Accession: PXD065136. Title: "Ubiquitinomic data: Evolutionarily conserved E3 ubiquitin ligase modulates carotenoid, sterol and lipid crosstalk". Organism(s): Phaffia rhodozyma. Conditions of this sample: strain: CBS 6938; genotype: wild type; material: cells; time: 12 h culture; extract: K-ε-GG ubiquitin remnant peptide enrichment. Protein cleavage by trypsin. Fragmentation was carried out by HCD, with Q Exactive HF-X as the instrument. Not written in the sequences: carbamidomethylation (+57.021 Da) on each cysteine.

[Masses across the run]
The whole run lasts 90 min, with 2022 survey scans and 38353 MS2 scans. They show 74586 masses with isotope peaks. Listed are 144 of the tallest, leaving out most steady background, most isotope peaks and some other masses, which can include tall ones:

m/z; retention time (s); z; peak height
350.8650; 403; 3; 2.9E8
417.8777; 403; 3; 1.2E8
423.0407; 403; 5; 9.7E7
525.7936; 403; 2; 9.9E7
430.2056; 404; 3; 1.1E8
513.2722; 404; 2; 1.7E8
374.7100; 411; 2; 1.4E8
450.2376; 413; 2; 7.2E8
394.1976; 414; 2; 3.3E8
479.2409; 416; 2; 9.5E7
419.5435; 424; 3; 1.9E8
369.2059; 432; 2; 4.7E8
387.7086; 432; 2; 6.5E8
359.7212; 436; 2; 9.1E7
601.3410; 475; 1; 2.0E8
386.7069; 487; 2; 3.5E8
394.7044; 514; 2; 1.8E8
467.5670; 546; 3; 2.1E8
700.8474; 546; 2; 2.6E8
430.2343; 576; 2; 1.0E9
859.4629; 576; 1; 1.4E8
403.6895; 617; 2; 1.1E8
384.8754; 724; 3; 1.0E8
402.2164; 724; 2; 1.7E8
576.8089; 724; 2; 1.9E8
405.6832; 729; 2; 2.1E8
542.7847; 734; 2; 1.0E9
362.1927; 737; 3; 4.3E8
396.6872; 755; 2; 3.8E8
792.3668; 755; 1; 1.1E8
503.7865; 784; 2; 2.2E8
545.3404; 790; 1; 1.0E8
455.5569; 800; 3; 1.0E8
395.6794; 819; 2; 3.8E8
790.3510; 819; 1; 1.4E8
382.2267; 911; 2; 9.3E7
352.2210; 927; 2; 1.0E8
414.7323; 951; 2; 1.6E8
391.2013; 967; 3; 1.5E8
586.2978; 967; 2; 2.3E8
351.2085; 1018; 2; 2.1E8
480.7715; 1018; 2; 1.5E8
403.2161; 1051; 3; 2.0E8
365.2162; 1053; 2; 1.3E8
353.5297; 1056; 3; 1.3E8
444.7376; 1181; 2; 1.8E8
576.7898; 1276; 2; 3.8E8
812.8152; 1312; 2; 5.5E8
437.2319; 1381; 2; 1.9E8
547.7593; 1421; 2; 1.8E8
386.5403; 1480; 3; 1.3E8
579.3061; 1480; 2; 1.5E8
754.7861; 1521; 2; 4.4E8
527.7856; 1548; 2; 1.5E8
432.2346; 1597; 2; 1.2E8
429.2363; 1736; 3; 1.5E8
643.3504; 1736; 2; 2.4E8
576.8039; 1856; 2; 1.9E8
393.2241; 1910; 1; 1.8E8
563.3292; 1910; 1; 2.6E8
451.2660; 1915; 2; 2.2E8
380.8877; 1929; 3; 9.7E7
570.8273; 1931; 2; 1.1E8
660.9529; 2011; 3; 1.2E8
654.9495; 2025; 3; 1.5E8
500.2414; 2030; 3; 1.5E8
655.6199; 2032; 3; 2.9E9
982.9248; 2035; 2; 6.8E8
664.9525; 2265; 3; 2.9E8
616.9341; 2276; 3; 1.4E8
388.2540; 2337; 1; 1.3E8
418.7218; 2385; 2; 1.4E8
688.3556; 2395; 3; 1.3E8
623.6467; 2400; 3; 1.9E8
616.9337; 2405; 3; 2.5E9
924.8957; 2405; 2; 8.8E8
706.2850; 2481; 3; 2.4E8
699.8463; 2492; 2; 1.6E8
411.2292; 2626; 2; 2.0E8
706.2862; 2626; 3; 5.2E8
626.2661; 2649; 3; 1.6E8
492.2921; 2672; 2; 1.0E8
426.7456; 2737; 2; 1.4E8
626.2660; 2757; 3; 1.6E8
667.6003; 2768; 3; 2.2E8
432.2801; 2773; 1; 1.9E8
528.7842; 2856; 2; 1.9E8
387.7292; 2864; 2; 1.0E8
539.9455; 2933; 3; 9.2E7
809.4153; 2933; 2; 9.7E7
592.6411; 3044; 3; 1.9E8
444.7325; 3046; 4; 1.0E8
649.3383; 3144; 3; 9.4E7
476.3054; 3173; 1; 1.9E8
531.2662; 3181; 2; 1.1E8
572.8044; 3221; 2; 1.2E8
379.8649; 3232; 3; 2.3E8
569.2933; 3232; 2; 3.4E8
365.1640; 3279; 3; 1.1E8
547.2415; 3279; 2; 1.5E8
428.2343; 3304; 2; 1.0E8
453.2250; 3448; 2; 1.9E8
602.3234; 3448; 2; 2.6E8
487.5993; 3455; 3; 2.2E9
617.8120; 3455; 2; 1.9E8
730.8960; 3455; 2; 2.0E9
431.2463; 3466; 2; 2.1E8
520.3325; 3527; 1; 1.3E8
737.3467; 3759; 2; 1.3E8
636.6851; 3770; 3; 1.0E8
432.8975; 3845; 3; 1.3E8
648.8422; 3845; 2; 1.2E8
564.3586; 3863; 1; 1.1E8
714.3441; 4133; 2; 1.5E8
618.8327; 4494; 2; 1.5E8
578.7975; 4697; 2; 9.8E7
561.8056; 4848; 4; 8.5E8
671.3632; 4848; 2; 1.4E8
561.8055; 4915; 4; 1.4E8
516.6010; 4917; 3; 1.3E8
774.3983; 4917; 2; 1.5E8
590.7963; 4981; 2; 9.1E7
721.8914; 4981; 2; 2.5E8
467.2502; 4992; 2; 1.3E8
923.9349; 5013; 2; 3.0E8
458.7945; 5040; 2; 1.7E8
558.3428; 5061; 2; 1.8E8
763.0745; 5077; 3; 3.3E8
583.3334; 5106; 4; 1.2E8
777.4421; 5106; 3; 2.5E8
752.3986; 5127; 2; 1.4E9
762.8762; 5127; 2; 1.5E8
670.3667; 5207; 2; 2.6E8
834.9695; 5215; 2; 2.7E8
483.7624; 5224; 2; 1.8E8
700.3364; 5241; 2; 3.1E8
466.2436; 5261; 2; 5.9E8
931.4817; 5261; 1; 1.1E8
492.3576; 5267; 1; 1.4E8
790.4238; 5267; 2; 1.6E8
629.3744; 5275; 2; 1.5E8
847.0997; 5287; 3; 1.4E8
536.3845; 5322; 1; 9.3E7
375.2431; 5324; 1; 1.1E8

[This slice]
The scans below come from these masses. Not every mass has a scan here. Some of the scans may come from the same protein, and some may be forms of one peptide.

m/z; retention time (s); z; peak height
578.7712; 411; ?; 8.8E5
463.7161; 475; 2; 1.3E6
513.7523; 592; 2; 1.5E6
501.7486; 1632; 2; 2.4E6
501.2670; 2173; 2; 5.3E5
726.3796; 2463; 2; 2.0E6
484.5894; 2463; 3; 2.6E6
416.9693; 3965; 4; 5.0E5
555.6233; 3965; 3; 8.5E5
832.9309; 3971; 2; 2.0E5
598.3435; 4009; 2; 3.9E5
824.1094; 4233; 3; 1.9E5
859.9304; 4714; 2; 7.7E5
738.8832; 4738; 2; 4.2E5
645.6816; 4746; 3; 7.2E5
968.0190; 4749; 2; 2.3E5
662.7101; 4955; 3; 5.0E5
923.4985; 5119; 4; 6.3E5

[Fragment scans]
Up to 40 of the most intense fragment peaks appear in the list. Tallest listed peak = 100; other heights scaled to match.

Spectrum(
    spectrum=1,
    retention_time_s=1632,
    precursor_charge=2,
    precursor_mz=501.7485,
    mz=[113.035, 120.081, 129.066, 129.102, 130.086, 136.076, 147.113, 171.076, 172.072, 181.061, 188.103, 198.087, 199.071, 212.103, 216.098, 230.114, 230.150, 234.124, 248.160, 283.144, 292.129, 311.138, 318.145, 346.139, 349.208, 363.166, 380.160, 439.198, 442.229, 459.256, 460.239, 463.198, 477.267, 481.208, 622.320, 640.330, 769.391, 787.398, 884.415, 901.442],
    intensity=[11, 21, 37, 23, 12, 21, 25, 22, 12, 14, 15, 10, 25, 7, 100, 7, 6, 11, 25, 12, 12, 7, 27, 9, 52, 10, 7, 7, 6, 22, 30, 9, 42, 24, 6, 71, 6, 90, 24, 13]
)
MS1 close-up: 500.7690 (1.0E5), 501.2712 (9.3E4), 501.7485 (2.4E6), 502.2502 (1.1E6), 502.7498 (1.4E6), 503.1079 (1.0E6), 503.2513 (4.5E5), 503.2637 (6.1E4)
What it could be: {"TNFYQTTK": "99%"}
From: Ribonuclease H (A0A0F7SJW4, Phaffia rhodozyma)
Ion assignments: 120.081 is imm F | 129.102 is y1-H2O | 130.086 is y1-NH3 | 136.076 is imm Y | 147.113 is y1 | 188.103 is a2 | 198.087 is b2-H2O | 199.071 is b2-NH3 | 212.103 is QT-H2O internal | 216.098 is b2 | 230.114 is QT internal | 230.150 is y2-H2O | 248.160 is y2 | 283.144 is FY-CO internal | 292.129 is YQ internal | 311.138 is FY internal | 346.139 is b3-NH3 | 349.208 is y3 | 363.166 is b3 | 439.198 is FYQ internal | 459.256 is y4-H2O | 460.239 is y4-NH3 | 477.267 is y4 | 622.320 is y5-H2O | 640.330 is y5 | 769.391 is y6-H2O | 787.398 is y6 | 884.415 is y7-NH3 | 901.442 is y7

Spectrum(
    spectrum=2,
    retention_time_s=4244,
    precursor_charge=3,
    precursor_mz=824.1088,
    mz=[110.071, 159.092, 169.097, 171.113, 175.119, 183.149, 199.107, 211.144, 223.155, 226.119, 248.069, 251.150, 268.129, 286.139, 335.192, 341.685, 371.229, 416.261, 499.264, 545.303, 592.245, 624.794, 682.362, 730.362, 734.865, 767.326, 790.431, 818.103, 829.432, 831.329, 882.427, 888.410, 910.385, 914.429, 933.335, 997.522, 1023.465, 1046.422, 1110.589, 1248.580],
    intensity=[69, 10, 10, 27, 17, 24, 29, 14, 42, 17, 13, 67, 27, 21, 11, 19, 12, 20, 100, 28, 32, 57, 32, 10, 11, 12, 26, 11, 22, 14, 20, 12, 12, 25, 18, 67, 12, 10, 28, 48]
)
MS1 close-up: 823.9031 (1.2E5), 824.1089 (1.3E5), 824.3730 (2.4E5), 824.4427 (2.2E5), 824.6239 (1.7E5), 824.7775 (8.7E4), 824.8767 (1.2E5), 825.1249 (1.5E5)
What it could be: {"HLSGLTINLSSSVNKEPTGSLSTK": "60%"}
From: Ribonuclease H (A0A0F7SJW4, Phaffia rhodozyma), if the peptide is right
Ion assignments: 110.071 is imm H | 159.092 is y3-H2O++ | 223.155 is a2 | 251.150 is b2 | 335.192 is y3 | 371.229 is LSGL internal | 790.431 is y8 | 818.103 is prec-H2O+++ | 1110.589 is y22++
Probable second peptide in the scan: TSPIPQLTCVGSACR/2 at m/z 823.90, with 175.119 is y1 | 286.139 is b3 | 910.385 is y8 | 1023.465 is y9 | 1248.580 is y11

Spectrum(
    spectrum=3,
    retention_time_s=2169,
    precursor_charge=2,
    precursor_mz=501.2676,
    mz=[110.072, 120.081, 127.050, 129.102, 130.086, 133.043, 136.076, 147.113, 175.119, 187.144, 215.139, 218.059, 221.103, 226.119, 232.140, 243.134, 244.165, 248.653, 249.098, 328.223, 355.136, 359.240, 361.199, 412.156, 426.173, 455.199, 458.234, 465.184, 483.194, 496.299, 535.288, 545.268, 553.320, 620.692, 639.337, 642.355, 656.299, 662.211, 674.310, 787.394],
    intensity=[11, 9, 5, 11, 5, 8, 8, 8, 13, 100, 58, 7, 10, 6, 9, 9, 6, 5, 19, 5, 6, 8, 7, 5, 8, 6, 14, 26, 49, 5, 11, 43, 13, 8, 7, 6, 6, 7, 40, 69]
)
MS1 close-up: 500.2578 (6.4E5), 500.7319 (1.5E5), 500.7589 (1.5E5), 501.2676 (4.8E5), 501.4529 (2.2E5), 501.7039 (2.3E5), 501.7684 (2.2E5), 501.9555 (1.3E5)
What it could be: {"TLLESPEGR": "99%"}
From: Predicted DEAD-box-containing helicase (A0A0F7SW57, Phaffia rhodozyma)
Ion assignments: 175.119 is y1 | 187.144 is a2 | 215.139 is b2 | 232.140 is y2 | 243.134 is LE internal | 328.223 is b3 | 458.234 is y4 | 545.268 is y5 | 656.299 is y6-H2O | 674.310 is y6 | 787.394 is y7

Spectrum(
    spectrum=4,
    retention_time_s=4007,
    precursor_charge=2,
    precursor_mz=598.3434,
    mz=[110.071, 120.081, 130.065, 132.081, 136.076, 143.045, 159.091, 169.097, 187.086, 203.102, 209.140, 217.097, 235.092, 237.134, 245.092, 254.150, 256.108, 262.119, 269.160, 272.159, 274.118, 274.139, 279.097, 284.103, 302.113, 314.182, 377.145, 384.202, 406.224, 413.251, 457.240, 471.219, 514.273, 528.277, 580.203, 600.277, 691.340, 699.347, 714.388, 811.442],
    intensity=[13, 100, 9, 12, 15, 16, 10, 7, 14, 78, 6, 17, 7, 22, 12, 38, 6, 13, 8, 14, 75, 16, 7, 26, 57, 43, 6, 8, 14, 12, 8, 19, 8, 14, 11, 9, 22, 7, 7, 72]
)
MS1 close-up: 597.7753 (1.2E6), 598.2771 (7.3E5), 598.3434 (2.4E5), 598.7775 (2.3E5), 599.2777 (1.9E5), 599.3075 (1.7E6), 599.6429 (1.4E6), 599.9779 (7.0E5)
What it could be: {"GTILPSLGANPR": "90%"}
From: Ribonuclease H (A0A0F7SJW4, Phaffia rhodozyma)
Ion assignments: 254.150 is b3-H2O | 272.159 is b3 | 314.182 is y6++ | 406.224 is y8++ | 514.273 is y5 | 714.388 is y7 | 811.442 is y8

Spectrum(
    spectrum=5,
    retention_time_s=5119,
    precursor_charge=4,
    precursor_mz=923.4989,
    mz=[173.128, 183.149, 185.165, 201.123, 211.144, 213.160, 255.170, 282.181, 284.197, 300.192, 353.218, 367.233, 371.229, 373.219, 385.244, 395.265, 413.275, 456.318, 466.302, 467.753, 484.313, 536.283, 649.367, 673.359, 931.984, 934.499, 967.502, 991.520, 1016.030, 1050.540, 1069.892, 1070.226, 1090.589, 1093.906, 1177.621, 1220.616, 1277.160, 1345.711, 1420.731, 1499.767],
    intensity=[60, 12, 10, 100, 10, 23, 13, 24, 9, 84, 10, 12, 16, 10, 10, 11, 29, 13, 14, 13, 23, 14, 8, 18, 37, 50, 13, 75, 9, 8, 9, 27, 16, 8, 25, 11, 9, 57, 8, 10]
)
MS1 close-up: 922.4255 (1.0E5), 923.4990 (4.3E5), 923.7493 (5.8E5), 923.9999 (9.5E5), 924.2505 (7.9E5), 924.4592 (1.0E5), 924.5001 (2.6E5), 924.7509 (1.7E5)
What it could be: {"SLVLAPLASSSLITTSHHSTTIQPASVGPSTLYTPR": "90%"}
From: Ribonuclease H (A0A0F7SJW4, Phaffia rhodozyma)
Ion assignments: 173.128 is a2 | 183.149 is PL-CO internal | 185.165 is LV-CO internal | 201.123 is b2 | 211.144 is PL internal | 213.160 is LV internal | 282.181 is b3-H2O | 284.197 is VLA internal | 300.192 is b3 | 353.218 is APLA internal | 373.219 is y3 | 395.265 is b4-H2O | 413.275 is b4 | 456.318 is a5 | 466.302 is b5-H2O | 467.753 is y8++ | 484.313 is b5 | 536.283 is y4 | 649.367 is y5 | 673.359 is y13++ | 934.499 is y8 | 991.520 is y9 | 1069.892 is y31+++ | 1070.226 is y31+++ M+1 | 1090.589 is y10 | 1177.621 is y11 | 1345.711 is y13

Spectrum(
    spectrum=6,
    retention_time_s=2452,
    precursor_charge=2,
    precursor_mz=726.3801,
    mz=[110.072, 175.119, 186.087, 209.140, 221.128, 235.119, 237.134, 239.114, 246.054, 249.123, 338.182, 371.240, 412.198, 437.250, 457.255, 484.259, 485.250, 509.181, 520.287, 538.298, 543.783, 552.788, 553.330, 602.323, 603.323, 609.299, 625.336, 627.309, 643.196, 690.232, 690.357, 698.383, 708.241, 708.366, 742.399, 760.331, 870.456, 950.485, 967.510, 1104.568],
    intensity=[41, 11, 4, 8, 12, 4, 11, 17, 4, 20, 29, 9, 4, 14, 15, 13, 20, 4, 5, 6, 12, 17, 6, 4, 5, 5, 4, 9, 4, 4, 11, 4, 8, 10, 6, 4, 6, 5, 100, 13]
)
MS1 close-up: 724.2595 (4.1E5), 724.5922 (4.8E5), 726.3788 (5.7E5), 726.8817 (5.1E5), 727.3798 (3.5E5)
What it could be: {"TFVHPQSFHPVR": "99%"}
From: SAP18 (A0A0F7SLZ9, Phaffia rhodozyma)
Ion assignments: 110.072 is imm H | 175.119 is y1 | 209.140 is VH-CO internal | 221.128 is a2 | 235.119 is HP internal | 237.134 is VH internal | 249.123 is b2 | 371.240 is y3 | 457.255 is a4 | 484.259 is y8++ | 485.250 is b4 | 543.783 is y9-H2O++ | 552.788 is y9++ | 602.323 is y10++ | 742.399 is y6 | 870.456 is y7 | 950.485 is y8-NH3 | 967.510 is y8 | 1104.568 is y9

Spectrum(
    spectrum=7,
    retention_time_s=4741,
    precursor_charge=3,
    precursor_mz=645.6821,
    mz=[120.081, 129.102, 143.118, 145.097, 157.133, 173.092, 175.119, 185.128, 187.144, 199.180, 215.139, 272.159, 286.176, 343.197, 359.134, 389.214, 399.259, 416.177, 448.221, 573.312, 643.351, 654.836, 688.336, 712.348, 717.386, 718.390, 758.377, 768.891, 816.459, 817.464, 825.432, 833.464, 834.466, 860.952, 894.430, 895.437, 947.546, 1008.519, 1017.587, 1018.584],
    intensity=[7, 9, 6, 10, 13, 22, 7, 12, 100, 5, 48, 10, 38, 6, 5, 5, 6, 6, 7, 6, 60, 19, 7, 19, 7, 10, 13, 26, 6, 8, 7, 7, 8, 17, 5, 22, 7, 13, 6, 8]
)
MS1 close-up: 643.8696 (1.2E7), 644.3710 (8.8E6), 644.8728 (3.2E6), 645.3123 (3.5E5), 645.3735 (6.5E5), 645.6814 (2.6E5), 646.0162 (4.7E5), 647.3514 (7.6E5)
What it could be: {"TIAIIDGSGVIHDPSGLNR": "99%"}
From: Ribonuclease H (A0A0F7SJW4, Phaffia rhodozyma)
Ion assignments: 157.133 is IA-CO internal | 175.119 is y1 | 185.128 is IA internal | 187.144 is a2 | 215.139 is b2 | 286.176 is b3 | 399.259 is b4 | 448.221 is y8++ | 643.351 is y6 | 654.836 is y13++ | 712.348 is y14++ | 758.377 is y7 | 768.891 is y15++ | 825.432 is y16++ | 860.952 is y17++ | 895.437 is y8 | 1008.519 is y9

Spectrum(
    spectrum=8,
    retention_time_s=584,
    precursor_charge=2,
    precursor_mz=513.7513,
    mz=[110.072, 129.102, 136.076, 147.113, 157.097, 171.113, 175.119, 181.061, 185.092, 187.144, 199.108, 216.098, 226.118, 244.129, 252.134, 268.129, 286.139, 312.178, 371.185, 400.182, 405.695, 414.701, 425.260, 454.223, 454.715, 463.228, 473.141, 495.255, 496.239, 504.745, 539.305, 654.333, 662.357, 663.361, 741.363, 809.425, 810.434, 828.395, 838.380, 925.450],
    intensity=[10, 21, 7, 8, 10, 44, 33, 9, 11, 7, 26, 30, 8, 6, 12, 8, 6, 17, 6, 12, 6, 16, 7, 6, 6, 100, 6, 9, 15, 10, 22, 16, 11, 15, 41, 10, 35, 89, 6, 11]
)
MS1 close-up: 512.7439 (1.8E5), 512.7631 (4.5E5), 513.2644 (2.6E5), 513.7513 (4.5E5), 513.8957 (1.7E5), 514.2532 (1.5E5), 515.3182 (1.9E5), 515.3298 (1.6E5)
What it could be: {"TPSSDNIHR": "99%"}
From: Ribonuclease H (A0A0F7SJW4, Phaffia rhodozyma)
Ion assignments: 110.072 is imm H | 157.097 is PS-CO internal | 171.113 is a2 | 175.119 is y1 | 185.092 is PS internal | 199.108 is b2 | 268.129 is b3-H2O | 286.139 is b3 | 312.178 is y2 | 371.185 is y6++ | 405.695 is y7-H2O++ | 414.701 is y7++ | 425.260 is y3 | 454.223 is y8-H2O++ | 454.715 is y8-NH3++ | 463.228 is y8++ | 504.745 is prec-H2O++ | 539.305 is y4 | 654.333 is y5 | 741.363 is y6 | 828.395 is y7 | 925.450 is y8

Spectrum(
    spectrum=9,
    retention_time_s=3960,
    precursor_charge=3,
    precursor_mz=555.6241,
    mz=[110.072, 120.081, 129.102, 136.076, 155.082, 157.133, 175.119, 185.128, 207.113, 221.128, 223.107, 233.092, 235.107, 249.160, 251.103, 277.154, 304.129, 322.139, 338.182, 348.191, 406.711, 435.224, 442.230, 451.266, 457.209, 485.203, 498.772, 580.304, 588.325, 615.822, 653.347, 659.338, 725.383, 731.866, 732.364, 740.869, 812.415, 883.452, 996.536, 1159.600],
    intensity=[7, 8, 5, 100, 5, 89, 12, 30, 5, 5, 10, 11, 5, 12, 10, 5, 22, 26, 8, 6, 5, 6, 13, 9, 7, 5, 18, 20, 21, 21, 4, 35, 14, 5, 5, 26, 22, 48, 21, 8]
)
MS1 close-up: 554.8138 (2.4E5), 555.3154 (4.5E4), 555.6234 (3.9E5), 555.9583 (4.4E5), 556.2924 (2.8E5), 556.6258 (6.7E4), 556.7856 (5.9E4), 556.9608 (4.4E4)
What it could be: {"ALYSAYIASHHLYR": "99%"}
From: Ribonuclease H (A0A0F7SJW4, Phaffia rhodozyma)
Ion assignments: 110.072 is imm H | 136.076 is imm Y | 157.133 is a2 | 175.119 is y1 | 185.128 is b2 | 207.113 is AY-CO internal | 223.107 is YS-CO internal | 233.092 is YS-H2O internal | 235.107 is AY internal | 249.160 is LY-CO internal | 251.103 is YS internal | 277.154 is LY internal | 304.129 is YSA-H2O internal | 322.139 is YSA internal | 338.182 is y2 | 348.191 is b3 | 406.711 is y6++ | 435.224 is b4 | 442.230 is y7++ | 451.266 is y3 | 485.203 is YSAY internal | 498.772 is y8++ | 580.304 is y9++ | 588.325 is y4 | 615.822 is y10++ | 659.338 is y11++ | 725.383 is y5 | 731.866 is y12-H2O++ | 732.364 is y12-H2O++ M+1 | 740.869 is y12++ | 812.415 is y6 | 883.452 is y7 | 996.536 is y8 | 1159.600 is y9

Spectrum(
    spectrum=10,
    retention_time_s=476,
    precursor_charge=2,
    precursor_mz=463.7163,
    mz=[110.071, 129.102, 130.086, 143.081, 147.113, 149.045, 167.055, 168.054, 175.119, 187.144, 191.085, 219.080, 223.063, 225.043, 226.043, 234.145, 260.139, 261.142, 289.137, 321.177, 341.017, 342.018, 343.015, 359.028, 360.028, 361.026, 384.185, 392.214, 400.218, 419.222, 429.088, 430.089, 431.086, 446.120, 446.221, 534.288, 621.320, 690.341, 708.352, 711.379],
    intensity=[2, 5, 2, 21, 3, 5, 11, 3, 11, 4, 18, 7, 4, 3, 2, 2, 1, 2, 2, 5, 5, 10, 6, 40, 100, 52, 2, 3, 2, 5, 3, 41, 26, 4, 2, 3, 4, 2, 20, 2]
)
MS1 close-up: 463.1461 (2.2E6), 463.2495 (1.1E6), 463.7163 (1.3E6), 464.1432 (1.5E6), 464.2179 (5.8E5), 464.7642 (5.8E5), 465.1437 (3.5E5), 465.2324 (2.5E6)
What it could be: {"SMSSAAASSK": "99%"}
From: Ribonuclease H (A0A0F7SJW4, Phaffia rhodozyma)
Ion assignments: 129.102 is y1-H2O | 130.086 is y1-NH3 | 147.113 is y1 | 191.085 is a2 | 219.080 is b2 | 234.145 is y2 | 321.177 is y3 | 392.214 is y4 | 446.221 is y5-NH3 | 534.288 is y6 | 621.320 is y7 | 690.341 is y8-H2O | 708.352 is y8

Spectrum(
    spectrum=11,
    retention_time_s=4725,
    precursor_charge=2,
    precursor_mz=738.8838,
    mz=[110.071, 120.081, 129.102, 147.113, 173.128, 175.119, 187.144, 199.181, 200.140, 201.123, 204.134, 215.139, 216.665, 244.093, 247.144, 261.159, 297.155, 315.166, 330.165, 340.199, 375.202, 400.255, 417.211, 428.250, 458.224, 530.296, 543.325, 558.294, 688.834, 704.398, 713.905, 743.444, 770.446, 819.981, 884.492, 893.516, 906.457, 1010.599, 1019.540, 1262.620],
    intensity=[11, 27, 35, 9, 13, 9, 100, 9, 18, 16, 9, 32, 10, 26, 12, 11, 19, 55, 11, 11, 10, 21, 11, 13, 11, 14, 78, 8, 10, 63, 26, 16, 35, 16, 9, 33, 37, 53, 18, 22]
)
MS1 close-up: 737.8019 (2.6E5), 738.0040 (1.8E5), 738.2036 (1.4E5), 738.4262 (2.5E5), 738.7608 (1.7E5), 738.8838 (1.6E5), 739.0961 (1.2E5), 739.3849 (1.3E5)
What it could be: {"TIDQISDPAFLEK": "99%"}
From: Ribonuclease H (A0A0F7SJW4, Phaffia rhodozyma)
Ion assignments: 120.081 is imm F | 129.102 is y1-H2O | 147.113 is y1 | 187.144 is a2 | 215.139 is b2 | 330.165 is b3 | 458.224 is b4 | 558.294 is PAFLE internal | 704.398 is y6 | 906.457 is y8 | 1019.540 is y9 | 1262.620 is y11

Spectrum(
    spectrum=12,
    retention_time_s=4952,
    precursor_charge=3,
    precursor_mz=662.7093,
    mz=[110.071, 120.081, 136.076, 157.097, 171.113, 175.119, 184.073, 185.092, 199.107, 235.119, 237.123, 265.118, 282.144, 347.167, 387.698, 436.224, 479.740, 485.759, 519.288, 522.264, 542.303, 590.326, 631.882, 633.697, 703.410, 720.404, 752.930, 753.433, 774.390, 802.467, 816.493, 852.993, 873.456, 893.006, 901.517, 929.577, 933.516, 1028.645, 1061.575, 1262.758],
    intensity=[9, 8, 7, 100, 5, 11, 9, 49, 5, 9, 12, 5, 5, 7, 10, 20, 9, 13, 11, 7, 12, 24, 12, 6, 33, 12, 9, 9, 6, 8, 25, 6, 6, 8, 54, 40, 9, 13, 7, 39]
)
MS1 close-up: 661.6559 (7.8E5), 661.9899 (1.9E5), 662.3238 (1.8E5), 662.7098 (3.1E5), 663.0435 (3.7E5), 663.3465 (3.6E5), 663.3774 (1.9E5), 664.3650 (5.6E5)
What it could be: {"SPPTVNGAPHVLILASSGIR": "99%"}
From: Predicted DEAD-box-containing helicase (A0A0F7SW57, Phaffia rhodozyma)
Ion assignments: 110.071 is imm H | 157.097 is a2 | 171.113 is GI internal | 175.119 is y1 | 185.092 is b2 | 199.107 is PT internal | 235.119 is PH internal | 282.144 is b3 | 479.740 is b10++ | 519.288 is y5 | 590.326 is y6 | 631.882 is y12++ | 633.697 is y19+++ | 703.410 is y7 | 752.930 is y15++ | 753.433 is y15++ M+1 | 802.467 is y16++ | 816.493 is y8 | 852.993 is y17++ | 893.006 is y18-NH3++ | 901.517 is y18++ | 929.577 is y9 | 1028.645 is y10 | 1262.758 is y12

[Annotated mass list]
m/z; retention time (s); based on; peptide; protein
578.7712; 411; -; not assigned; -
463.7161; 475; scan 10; SMSSAAASSK; Ribonuclease H (A0A0F7SJW4)
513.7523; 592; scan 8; TPSSDNIHR; Ribonuclease H (A0A0F7SJW4)
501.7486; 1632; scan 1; TNFYQTTK; Ribonuclease H (A0A0F7SJW4)
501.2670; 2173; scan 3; TLLESPEGR; Predicted DEAD-box-containing helicase (A0A0F7SW57)
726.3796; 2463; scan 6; TFVHPQSFHPVR; SAP18 (A0A0F7SLZ9)
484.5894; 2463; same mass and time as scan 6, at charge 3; TFVHPQSFHPVR; SAP18 (A0A0F7SLZ9)
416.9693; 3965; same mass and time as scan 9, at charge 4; ALYSAYIASHHLYR; Ribonuclease H (A0A0F7SJW4)
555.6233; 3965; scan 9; ALYSAYIASHHLYR; Ribonuclease H (A0A0F7SJW4)
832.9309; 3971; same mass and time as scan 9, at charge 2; ALYSAYIASHHLYR; Ribonuclease H (A0A0F7SJW4)
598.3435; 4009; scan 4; GTILPSLGANPR; Ribonuclease H (A0A0F7SJW4)
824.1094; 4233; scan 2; HLSGLTINLSSSVNKEPTGSLSTK (uncertain); Ribonuclease H (A0A0F7SJW4), if the peptide is right
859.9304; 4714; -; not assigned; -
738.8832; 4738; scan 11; TIDQISDPAFLEK; Ribonuclease H (A0A0F7SJW4)
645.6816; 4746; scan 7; TIAIIDGSGVIHDPSGLNR; Ribonuclease H (A0A0F7SJW4)
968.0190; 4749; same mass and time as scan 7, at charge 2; TIAIIDGSGVIHDPSGLNR; Ribonuclease H (A0A0F7SJW4)
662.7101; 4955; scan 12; SPPTVNGAPHVLILASSGIR; Predicted DEAD-box-containing helicase (A0A0F7SW57)
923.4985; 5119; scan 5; SLVLAPLASSSLITTSHHSTTIQPASVGPSTLYTPR; Ribonuclease H (A0A0F7SJW4)

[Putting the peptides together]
- Scans 1, 4, 5, 7, 8, 9, 10 and 11: 8 peptides of Ribonuclease H (A0A0F7SJW4, Phaffia rhodozyma). These scans cover residues 21-30, 184-219, 731-739, 933-945, 1214-1221, 1311-1322, 1454-1472 and 1728-1741 of its 1764 residues. Scan 2 may belong here too.
- Scans 3 and 12: 2 peptides of Predicted DEAD-box-containing helicase (A0A0F7SW57, Phaffia rhodozyma). These scans cover residues 192-211 and 328-336 of its 368 residues.